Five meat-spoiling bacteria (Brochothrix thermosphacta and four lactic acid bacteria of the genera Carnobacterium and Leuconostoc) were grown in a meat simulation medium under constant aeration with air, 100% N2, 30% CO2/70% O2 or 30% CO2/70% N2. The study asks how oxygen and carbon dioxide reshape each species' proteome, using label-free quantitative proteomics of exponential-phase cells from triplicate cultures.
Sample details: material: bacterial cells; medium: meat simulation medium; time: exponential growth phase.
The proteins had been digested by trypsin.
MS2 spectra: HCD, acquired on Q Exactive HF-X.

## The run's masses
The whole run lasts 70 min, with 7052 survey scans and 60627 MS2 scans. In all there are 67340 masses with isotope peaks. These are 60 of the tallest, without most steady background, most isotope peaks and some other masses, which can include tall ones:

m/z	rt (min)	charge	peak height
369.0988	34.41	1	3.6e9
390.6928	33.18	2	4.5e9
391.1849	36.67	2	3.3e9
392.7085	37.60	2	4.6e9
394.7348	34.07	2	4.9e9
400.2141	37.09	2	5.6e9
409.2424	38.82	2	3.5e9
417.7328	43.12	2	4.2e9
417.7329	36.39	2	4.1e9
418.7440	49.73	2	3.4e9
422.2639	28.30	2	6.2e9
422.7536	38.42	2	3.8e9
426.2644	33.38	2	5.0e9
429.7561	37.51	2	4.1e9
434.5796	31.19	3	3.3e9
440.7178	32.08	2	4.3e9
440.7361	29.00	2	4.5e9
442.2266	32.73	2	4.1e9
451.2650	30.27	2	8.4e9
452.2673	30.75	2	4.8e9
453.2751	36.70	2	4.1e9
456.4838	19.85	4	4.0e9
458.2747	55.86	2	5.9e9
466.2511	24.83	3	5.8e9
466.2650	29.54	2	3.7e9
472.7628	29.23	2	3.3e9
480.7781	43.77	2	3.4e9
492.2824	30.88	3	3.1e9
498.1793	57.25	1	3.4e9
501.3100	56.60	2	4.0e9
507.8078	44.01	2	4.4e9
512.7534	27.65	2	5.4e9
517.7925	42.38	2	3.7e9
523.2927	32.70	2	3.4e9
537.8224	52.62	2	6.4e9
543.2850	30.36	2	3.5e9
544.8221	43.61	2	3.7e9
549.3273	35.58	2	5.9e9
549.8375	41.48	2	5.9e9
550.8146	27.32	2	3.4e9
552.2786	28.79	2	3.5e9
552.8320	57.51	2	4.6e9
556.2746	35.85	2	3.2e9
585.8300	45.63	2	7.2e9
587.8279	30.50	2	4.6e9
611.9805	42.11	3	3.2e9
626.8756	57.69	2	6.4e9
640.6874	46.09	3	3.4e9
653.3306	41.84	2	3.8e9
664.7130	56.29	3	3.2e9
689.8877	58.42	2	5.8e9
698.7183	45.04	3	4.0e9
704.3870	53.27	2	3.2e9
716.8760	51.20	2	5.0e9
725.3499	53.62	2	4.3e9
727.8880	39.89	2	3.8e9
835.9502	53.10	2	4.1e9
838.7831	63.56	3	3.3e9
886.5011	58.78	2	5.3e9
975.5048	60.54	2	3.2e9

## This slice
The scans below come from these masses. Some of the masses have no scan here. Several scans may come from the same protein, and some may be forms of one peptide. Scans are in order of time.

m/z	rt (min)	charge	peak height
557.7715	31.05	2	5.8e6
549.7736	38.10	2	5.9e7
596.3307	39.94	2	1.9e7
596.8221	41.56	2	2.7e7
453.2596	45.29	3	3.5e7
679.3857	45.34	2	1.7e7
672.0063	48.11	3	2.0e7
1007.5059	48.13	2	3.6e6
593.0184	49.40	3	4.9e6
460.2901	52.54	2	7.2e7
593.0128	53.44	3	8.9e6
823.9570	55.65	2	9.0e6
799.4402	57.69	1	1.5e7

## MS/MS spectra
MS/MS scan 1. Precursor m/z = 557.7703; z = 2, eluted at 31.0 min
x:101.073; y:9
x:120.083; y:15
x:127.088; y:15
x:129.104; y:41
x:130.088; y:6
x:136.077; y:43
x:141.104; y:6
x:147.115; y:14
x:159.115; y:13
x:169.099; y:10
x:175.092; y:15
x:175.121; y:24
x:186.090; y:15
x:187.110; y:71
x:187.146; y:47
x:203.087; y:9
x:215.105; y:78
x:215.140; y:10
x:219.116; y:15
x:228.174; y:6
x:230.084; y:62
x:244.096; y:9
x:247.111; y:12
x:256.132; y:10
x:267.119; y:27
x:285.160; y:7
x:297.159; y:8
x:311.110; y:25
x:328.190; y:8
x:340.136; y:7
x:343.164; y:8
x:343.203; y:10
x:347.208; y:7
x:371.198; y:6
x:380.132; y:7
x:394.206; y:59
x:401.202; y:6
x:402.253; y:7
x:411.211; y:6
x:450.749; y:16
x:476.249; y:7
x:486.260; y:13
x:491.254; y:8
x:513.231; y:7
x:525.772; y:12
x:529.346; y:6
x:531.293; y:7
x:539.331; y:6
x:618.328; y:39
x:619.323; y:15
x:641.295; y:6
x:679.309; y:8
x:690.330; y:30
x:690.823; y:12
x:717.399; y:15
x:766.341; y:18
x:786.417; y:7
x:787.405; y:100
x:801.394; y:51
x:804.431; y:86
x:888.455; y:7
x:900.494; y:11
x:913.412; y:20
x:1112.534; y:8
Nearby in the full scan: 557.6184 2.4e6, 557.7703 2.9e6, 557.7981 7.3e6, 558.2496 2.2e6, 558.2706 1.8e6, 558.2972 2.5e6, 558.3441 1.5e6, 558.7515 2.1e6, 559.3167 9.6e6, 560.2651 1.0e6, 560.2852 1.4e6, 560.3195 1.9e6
Sequences that fit:
1) YM(ox)SVSEINR, 0.99
Protein: DNA topoisomerase 4 subunit A (parC, A0AB35FX52)
Explained peaks:
136.077	imm Y
175.121	y1
247.111	b2-CH4SO
311.110	b2
380.132	b3-H2O
394.206	y7-NH3++
402.253	y3
525.772	precursor-CH4SO++
531.293	y4
618.328	y5
717.399	y6
786.417	y7-H2O
787.405	y7-NH3
804.431	y7

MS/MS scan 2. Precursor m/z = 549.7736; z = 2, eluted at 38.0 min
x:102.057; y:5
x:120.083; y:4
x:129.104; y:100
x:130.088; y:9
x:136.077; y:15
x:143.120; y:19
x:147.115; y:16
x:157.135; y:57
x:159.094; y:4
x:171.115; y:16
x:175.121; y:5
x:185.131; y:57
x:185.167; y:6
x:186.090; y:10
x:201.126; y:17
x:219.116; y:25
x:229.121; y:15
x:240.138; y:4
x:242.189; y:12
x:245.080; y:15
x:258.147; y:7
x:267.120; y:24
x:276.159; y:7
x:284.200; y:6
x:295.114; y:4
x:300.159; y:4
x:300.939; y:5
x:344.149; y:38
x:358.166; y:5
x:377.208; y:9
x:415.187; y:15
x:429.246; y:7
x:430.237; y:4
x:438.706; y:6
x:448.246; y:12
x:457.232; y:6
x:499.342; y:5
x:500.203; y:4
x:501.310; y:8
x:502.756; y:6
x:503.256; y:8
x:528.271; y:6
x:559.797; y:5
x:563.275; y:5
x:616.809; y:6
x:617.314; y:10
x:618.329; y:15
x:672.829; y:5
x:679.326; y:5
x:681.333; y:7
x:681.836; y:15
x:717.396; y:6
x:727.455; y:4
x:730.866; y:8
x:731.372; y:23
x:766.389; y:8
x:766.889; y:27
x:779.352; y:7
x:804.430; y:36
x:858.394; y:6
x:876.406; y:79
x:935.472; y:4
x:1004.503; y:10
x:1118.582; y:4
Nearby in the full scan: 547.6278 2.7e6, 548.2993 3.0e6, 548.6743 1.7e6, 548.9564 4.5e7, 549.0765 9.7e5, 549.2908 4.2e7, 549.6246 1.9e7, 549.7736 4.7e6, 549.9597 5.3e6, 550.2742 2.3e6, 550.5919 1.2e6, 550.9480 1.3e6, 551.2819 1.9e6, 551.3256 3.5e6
Relative to scan 1, the neutral mass is about 15.99 Da lighter. Recurring here: that scan's y1, y5, y6 and y7. Moved by the same mass: scan 1's b2 to 295.114.
Sequences that fit:
1) YMSVSEINR, 0.90
Protein: DNA topoisomerase 4 subunit A (parC, A0AB35FX52)
Explained peaks:
102.057	imm E
136.077	imm Y
175.121	y1
267.120	a2
295.114	b2
618.329	y5
717.396	y6
804.430	y7
935.472	y8
Likely co-fragmented peptide: IAVEDLKPSEDATEK, charge 3, m/z 548.96; its peaks: y1 147.115, b2 185.131, y2 276.159, b3 284.200, y3 377.208, y4 448.246, b5 528.271, y5 563.275, y7 779.352, y8 876.406, y9 1004.503

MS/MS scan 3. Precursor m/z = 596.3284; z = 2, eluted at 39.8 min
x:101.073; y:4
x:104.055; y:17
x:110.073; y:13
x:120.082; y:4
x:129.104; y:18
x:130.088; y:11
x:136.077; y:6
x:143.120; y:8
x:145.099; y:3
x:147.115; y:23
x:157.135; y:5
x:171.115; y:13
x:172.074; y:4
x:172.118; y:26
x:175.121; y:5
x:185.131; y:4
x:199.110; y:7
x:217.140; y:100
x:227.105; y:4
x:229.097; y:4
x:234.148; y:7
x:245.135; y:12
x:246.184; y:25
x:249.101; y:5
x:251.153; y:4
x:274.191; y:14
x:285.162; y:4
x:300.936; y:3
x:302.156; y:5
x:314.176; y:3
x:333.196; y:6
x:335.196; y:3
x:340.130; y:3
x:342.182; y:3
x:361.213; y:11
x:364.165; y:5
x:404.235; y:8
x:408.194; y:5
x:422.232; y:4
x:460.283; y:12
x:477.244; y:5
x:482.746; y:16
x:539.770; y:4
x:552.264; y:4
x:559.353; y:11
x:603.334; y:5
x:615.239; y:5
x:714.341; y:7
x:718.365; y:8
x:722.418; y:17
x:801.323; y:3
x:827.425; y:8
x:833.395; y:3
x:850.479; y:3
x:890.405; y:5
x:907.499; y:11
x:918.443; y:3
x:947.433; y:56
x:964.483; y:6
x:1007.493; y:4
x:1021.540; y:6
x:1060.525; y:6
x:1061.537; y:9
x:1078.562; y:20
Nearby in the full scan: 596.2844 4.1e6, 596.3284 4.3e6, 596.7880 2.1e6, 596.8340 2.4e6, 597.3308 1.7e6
Sequences that fit:
1) IGNGQYVVDVK, 0.99
Protein: DNA topoisomerase 4 subunit A (parC, A0AB35FX52)
Explained peaks:
101.073	imm Q
129.104	y1-H2O
130.088	y1-NH3
136.077	imm Y
143.120	a2
147.115	y1
171.115	b2
229.097	int GNG
246.184	y2
285.162	b3
314.176	int VVD
342.182	b4
361.213	y3
460.283	y4
477.244	int YVVD
559.353	y5
722.418	y6
850.479	y7
907.499	y8
1021.540	y9
1061.537	y10-NH3
1078.562	y10

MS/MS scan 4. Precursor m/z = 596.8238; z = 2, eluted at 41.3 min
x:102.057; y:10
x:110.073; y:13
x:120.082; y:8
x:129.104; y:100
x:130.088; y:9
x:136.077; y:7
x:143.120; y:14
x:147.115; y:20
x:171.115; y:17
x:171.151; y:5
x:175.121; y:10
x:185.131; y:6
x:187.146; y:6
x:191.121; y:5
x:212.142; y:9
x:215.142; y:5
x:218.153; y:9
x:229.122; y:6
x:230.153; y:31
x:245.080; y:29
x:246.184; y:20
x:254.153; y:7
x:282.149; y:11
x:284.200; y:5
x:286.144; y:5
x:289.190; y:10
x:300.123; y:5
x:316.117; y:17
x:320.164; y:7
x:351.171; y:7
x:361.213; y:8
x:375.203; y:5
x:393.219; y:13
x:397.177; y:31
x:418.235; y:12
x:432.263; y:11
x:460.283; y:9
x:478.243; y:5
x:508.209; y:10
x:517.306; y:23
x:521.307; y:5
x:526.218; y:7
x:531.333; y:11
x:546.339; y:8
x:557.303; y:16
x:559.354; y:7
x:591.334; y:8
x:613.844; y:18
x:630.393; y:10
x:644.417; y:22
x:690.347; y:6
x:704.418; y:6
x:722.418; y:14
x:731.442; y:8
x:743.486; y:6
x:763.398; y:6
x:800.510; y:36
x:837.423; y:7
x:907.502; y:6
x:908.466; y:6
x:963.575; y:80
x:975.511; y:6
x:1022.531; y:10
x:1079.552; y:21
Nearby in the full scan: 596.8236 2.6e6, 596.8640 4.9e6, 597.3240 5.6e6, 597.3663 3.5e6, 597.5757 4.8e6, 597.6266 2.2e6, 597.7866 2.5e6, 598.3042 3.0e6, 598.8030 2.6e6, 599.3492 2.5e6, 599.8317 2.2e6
Against scan 3, this peptide measures about 0.99 Da heavier. Shared peaks include scan 3's b2, y1, y2, y3, y4, y5, y6 and y8. Moved by the same mass: that scan's y9 to 1022.531, y10 to 1079.552.
Sequences that fit:
1) IGN(deam)GQYVVDVK, 0.99
Protein: DNA topoisomerase 4 subunit A (parC, A0AB35FX52)
Explained peaks:
129.104	y1-H2O
130.088	y1-NH3
136.077	imm Y
143.120	a2
147.115	y1
171.115	b2
246.184	y2
286.144	b3
361.213	y3
460.283	y4
559.354	y5
722.418	y6
907.502	y8
1022.531	y9
1079.552	y10

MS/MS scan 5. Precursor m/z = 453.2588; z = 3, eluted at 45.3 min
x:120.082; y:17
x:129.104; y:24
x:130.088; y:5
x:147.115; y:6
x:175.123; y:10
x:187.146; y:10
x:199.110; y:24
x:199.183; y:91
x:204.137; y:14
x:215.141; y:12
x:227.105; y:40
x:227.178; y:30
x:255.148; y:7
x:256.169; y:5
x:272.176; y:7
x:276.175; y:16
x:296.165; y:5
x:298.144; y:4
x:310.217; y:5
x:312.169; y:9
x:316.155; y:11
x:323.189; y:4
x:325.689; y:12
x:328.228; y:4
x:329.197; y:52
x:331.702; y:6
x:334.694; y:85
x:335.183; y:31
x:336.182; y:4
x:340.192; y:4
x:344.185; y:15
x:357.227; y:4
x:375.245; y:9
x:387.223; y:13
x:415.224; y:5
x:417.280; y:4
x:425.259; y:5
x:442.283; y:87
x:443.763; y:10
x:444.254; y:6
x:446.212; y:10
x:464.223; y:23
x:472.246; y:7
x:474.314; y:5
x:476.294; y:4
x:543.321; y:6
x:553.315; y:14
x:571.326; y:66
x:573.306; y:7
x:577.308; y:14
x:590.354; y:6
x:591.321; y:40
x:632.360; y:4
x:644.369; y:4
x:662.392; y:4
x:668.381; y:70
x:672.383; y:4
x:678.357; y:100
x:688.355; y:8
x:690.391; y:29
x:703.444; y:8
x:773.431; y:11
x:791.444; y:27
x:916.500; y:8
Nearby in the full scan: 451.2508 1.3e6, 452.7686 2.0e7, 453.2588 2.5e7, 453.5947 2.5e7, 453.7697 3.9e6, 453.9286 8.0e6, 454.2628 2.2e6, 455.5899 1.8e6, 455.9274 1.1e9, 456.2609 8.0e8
Sequences that fit:
1) FKVTDVPEIGPR, 0.99
Protein: DNA topoisomerase 4 subunit A (parC, A0AB35FX52)
Explained peaks:
120.082	imm F
175.123	y1
199.110	int PE-CO
227.105	int PE
255.148	y2-NH3
272.176	y2
276.175	b2
296.165	b5++
298.144	int VTD-H2O
312.169	y3-NH3
316.155	int VTD
325.689	y6-H2O++
329.197	y3
334.694	y6++
340.192	int PEI
375.245	b3
415.224	int VTDV
425.259	y4-NH3
442.283	y4
444.254	int KVTD
476.294	b4
553.315	y5-H2O
571.326	y5
573.306	b5-H2O
591.321	b5
662.392	a6
668.381	y6
672.383	b6-H2O
690.391	b6
Likely co-fragmented peptide: ILTIEMGK, charge 2, m/z 452.77; its peaks: y1 147.115, y2 204.137, b2 227.178, b3 328.228, y4 464.223, y5 577.308, y6 678.357, y7 791.444

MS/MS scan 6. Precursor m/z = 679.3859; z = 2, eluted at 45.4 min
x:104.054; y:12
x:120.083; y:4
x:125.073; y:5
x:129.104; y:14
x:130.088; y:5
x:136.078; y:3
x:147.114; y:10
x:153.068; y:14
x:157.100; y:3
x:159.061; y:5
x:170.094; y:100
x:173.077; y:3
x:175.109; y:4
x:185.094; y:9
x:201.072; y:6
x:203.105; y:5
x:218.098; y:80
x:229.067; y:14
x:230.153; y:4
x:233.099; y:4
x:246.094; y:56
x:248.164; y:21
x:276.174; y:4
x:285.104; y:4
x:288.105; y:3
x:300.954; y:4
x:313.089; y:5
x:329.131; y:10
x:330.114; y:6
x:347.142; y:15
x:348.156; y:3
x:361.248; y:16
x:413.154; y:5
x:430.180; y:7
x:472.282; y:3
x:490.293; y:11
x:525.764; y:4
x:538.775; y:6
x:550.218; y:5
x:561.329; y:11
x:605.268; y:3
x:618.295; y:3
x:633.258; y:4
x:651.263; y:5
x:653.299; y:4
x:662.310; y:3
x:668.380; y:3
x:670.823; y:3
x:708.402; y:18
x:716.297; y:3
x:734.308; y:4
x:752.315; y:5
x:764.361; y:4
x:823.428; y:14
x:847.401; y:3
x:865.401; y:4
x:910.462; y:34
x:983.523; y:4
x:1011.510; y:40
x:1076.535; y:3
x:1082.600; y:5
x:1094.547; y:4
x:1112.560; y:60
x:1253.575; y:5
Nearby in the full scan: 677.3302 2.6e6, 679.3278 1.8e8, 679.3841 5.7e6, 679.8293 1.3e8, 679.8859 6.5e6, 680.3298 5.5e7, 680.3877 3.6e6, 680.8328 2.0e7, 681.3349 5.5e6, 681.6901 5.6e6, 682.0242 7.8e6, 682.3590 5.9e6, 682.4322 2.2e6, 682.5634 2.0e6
Sequences that fit:
1) FKVTDVPEIGPR, 0.50
Protein: DNA topoisomerase 4 subunit A (parC, A0AB35FX52), if the peptide is right
Explained peaks:
120.083	imm F
276.174	b2
668.380	y6
983.523	y9
1082.600	y10

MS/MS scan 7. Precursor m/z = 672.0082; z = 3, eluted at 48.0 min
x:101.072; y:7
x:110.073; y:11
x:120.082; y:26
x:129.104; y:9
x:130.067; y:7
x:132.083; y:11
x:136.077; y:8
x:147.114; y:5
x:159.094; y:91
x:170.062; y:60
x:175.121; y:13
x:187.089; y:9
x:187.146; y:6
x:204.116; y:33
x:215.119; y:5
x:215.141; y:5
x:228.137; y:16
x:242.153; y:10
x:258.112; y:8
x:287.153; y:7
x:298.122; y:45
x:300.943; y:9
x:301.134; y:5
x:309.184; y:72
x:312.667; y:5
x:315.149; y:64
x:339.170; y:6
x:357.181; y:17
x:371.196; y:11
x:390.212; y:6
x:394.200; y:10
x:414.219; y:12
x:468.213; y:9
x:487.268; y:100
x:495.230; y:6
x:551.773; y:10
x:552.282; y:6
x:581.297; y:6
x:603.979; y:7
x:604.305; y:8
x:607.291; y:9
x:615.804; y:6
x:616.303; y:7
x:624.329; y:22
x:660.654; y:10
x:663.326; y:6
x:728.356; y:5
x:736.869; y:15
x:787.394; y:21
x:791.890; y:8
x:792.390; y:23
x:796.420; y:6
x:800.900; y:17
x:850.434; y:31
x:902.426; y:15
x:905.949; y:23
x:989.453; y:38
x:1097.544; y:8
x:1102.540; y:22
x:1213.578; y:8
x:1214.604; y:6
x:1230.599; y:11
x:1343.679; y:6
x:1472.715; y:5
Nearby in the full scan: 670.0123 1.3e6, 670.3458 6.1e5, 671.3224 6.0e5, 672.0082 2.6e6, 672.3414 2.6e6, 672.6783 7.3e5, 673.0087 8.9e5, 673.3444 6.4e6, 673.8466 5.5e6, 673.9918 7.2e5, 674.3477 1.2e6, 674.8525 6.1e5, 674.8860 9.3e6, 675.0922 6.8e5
Sequences that fit:
1) WQVQELQLSDYHPSQR, 0.99
Protein: DNA topoisomerase 4 subunit A (parC, A0AB35FX52)
Explained peaks:
101.072	imm Q
110.073	imm H
136.077	imm Y
159.094	imm W
175.121	y1
228.137	int QV
242.153	int LQ
258.112	int QE
287.153	a2
298.122	b2-NH3
301.134	int YH
312.667	y5++
315.149	b2
339.170	int VQE-H2O
357.181	int VQE
371.196	int QEL
390.212	y3
394.200	y6++
414.219	b3
487.268	y4
495.230	y8++
551.773	y9++
615.804	y10++
616.303	y10++ iso1
624.329	y5
728.356	y12-NH3++
736.869	y12++
787.394	y6
791.890	y13-H2O++
792.390	y13-NH3++
800.900	y13++
850.434	y14++
902.426	y7
905.949	y15-NH3++
989.453	y8
1102.540	y9
1213.578	y10-NH3
1230.599	y10
1343.679	y11

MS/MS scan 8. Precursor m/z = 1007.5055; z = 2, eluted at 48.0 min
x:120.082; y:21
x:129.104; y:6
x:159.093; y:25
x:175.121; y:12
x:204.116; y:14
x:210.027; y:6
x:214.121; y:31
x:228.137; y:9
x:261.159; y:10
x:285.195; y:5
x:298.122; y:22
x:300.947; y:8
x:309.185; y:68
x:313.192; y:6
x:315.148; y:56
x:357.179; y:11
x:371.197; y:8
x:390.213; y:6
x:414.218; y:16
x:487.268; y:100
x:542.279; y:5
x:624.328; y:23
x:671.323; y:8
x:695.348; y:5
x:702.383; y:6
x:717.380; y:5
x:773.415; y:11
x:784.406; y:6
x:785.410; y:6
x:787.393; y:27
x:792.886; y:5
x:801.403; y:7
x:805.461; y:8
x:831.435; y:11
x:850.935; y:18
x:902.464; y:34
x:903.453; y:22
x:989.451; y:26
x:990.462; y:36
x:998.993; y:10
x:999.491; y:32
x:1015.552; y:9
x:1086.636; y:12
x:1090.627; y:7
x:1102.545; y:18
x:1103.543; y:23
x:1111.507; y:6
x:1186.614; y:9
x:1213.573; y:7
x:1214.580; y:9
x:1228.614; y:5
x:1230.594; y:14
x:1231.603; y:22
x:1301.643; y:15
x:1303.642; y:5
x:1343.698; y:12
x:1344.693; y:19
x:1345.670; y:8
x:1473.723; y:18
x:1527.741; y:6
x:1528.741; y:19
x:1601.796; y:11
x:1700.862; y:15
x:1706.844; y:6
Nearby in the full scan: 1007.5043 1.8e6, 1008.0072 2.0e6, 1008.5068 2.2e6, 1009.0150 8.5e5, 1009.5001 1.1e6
The same neutral mass as scan 7, at another charge and at about the same time. Shared peaks include that scan's y1, y3, y4, y5, y6, y8, y9 and y10.
Sequences that fit:
1) WQVQELQLSDYHPSQR, 0.99
Protein: DNA topoisomerase 4 subunit A (parC, A0AB35FX52)
Explained peaks:
159.093	imm W
175.121	y1
298.122	b2-NH3
315.148	b2
357.179	int VQE
371.197	int QEL
390.213	y3
414.218	b3
487.268	y4
542.279	b4
624.328	y5
671.323	b5
784.406	b6
787.393	y6
989.451	y8
998.993	precursor-NH3++
1102.545	y9
1103.543	y9 iso1
1213.573	y10-NH3
1214.580	y10-NH3 iso1
1230.594	y10
1527.741	b12

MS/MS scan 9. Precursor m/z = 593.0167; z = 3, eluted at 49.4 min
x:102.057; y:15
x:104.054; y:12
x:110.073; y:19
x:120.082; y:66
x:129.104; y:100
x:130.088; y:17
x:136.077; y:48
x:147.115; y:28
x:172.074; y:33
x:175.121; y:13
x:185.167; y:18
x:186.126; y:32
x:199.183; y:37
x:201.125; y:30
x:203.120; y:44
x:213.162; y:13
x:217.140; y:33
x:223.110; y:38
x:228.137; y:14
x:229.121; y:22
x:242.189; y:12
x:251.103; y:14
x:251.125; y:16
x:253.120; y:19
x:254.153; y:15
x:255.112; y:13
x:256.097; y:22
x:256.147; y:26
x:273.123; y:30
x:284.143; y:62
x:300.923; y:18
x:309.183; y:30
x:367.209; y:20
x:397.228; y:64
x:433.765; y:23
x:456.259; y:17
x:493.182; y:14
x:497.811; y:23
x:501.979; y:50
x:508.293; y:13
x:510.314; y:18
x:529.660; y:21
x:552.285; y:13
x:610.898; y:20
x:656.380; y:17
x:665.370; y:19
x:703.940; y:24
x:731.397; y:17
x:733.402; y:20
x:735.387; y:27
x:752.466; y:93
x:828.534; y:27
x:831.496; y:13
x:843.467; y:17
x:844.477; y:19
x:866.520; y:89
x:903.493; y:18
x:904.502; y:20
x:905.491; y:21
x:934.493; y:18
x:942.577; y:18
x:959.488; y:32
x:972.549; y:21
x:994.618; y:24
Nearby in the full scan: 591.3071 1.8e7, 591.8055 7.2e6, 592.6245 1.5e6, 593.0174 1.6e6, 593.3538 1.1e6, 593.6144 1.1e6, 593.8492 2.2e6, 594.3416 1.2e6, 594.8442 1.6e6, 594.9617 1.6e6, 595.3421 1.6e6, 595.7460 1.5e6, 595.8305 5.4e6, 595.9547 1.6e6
Sequences that fit:
1) NGTPWLIKPLSIHATK with an M+1 precursor, 0.99
Protein: DNA topoisomerase 4 subunit A (parC, A0AB35FX52)
Explained peaks:
110.073	imm H
129.104	y1-H2O
130.088	y1-NH3
147.115	y1
172.074	b2
255.112	b3-H2O
256.097	b3-NH3
273.123	b3
397.228	int PWL
433.765	y8++
456.259	y4
497.811	y9++
501.979	y13+++
510.314	int PWLI
610.898	y11++
656.380	y6
703.940	y12++
752.466	y13++
831.496	y15++
866.520	y8
994.618	y9

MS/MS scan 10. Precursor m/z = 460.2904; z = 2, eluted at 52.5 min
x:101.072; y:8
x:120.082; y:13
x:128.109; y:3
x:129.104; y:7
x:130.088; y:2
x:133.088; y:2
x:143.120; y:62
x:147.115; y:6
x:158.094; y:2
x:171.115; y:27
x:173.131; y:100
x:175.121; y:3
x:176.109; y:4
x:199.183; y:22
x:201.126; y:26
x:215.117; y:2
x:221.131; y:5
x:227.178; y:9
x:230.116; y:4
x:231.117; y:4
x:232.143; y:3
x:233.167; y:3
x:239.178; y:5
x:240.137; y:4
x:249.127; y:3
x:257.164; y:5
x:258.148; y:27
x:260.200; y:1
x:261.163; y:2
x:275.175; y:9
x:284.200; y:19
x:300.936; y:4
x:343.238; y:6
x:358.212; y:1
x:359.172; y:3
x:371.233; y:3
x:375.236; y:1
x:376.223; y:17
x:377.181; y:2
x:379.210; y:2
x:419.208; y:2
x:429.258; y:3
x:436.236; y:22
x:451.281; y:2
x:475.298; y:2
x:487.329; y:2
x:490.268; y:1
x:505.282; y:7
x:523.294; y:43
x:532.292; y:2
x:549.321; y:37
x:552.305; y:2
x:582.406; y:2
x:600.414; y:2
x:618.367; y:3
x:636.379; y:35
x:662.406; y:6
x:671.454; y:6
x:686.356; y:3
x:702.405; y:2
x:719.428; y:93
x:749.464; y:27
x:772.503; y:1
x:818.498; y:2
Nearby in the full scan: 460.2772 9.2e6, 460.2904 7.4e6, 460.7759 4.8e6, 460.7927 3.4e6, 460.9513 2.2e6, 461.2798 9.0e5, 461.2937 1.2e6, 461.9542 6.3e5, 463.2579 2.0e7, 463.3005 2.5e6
Sequences that fit:
1) GLLIFTQK, 0.99
Protein: DNA topoisomerase 4 subunit A (parC, A0AB35FX52)
Explained peaks:
101.072	imm Q
120.082	imm F
129.104	y1-H2O
130.088	y1-NH3
143.120	a2
147.115	y1
171.115	b2
199.183	int LL-CO
221.131	int FT-CO
227.178	int LL
230.116	int TQ
231.117	int FT-H2O
233.167	int IF-CO
249.127	int FT
257.164	y2-H2O
258.148	y2-NH3
261.163	int IF
275.175	y2
284.200	b3
358.212	y3-H2O
375.236	y6++
376.223	y3
451.281	precursor-H2O++
475.298	int LIFT
505.282	y4-H2O
523.294	y4
618.367	y5-H2O
636.379	y5
749.464	y6
Likely co-fragmented peptide: TVGILGFGR, charge 2, m/z 460.28; its peaks: y1 175.121, b2 201.126, y2 232.143, b4 371.233, y3 379.210, y4 436.236, y5 549.321, y6 662.406, y7 719.428, y8 818.498

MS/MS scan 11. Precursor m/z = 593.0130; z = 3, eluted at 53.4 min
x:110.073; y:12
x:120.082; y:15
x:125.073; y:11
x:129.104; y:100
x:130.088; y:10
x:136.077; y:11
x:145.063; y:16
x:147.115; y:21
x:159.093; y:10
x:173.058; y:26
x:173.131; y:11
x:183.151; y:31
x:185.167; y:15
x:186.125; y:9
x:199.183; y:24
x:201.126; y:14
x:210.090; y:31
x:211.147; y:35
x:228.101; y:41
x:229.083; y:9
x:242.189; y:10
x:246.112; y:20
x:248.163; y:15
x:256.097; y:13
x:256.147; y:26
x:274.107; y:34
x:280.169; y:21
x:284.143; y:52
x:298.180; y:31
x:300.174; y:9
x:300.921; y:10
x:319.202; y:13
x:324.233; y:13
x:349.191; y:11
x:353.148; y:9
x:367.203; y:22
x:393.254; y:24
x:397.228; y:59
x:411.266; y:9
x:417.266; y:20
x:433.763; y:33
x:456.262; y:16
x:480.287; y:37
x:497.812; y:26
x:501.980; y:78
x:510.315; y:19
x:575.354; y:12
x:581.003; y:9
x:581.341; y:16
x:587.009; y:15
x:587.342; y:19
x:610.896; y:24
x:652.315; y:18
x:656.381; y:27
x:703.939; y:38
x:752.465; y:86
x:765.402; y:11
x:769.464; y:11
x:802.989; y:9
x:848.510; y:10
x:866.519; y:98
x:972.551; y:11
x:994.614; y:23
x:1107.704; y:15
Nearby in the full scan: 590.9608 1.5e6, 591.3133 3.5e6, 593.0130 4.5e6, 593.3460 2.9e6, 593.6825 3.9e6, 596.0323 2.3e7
Sequences that fit:
1) N(deam)GTPWLIKPLSIHATK, 0.98
Protein: DNA topoisomerase 4 subunit A (parC, A0AB35FX52)
Explained peaks:
110.073	imm H
129.104	y1-H2O
130.088	y1-NH3
145.063	a2
147.115	y1
159.093	imm W
173.058	b2
173.131	int LS-CO
183.151	int PL-CO
201.126	int LS
211.147	int PL
242.189	int IK
246.112	a3
248.163	y2
256.097	b3-H2O
256.147	int PW-CO
274.107	b3
280.169	int PLS-H2O
284.143	int PW
298.180	int PLS
300.174	int WL
319.202	y3
353.148	b4-H2O
397.228	int PWL
411.266	int PLSI
433.763	y8++
456.262	y4
497.812	y9++
501.980	y13+++
510.315	int PWLI
587.009	precursor-H2O+++
587.342	precursor-NH3+++
610.896	y11++
652.315	b6-H2O
656.381	y6
703.939	y12++
752.465	y13++
765.402	b7-H2O
769.464	y7
802.989	y14++
848.510	y8-H2O
866.519	y8
994.614	y9
1107.704	y10

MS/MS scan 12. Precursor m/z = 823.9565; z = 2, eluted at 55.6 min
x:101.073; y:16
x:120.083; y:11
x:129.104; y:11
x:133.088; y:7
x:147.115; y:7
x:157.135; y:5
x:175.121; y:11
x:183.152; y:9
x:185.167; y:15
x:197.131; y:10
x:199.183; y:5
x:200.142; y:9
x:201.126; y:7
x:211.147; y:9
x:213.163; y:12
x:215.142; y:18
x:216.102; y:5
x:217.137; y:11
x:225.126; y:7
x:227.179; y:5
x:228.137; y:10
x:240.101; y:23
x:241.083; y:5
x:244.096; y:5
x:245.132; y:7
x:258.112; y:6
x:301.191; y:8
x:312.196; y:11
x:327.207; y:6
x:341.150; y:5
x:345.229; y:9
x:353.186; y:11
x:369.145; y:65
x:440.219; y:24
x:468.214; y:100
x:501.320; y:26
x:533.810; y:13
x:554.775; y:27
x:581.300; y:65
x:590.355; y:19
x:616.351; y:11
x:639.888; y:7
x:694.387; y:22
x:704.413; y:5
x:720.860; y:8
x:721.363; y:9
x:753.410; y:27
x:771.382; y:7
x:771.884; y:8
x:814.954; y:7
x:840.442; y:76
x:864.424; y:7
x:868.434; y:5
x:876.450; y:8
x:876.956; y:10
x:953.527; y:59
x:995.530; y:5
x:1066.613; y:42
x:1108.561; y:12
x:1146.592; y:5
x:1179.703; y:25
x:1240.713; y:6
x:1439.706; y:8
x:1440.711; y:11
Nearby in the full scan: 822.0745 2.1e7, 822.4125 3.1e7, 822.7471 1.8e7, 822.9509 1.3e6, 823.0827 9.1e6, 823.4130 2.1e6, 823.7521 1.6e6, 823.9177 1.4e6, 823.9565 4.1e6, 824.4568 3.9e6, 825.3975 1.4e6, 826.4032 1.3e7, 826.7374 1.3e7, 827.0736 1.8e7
Sequences that fit:
1) (pyro)-QQEVLLLSHDGVGLR, 0.99
Protein: DNA topoisomerase 4 subunit A (parC, A0AB35FX52)
Explained peaks:
101.073	imm Q
175.121	y1
185.167	int VL-CO
199.183	int LL-CO
201.126	int LS
213.163	int VL
227.179	int LL
240.101	b2
258.112	int QE
327.207	int GVGL
341.150	a3
345.229	y3
369.145	b3
440.219	a4
468.214	b4
501.320	y5
533.810	y10++
581.300	b5
590.355	y11++
616.351	y6
639.888	y12++
694.387	b6
704.413	y13++
753.410	y7
814.954	precursor-H2O++
840.442	y8
953.527	y9
1066.613	y10
1146.592	b10
1179.703	y11

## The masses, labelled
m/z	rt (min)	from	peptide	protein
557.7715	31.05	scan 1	YM(ox)SVSEINR	parC
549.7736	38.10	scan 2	YMSVSEINR	parC
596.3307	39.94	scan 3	IGNGQYVVDVK	parC
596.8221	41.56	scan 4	IGN(deam)GQYVVDVK	parC
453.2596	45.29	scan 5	FKVTDVPEIGPR	parC
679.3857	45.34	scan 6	FKVTDVPEIGPR (only a guess)	parC, if the peptide is right
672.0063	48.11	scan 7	WQVQELQLSDYHPSQR	parC
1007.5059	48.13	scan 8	WQVQELQLSDYHPSQR	parC
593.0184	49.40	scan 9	NGTPWLIKPLSIHATK with an M+1 precursor	parC
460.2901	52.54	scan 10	GLLIFTQK	parC
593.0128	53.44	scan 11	N(deam)GTPWLIKPLSIHATK	parC
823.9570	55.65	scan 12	(pyro)-QQEVLLLSHDGVGLR	parC
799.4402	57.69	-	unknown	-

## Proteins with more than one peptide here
- Scans 1, 2, 3, 4, 5, 7, 8, 9, 10, 11 and 12: 7 peptides of DNA topoisomerase 4 subunit A (parC, A0AB35FX52). These scans cover residues 655-681, 720-728, 735-742, 769-795 and 797-812 of its 812 residues. Scan 6 may belong here too.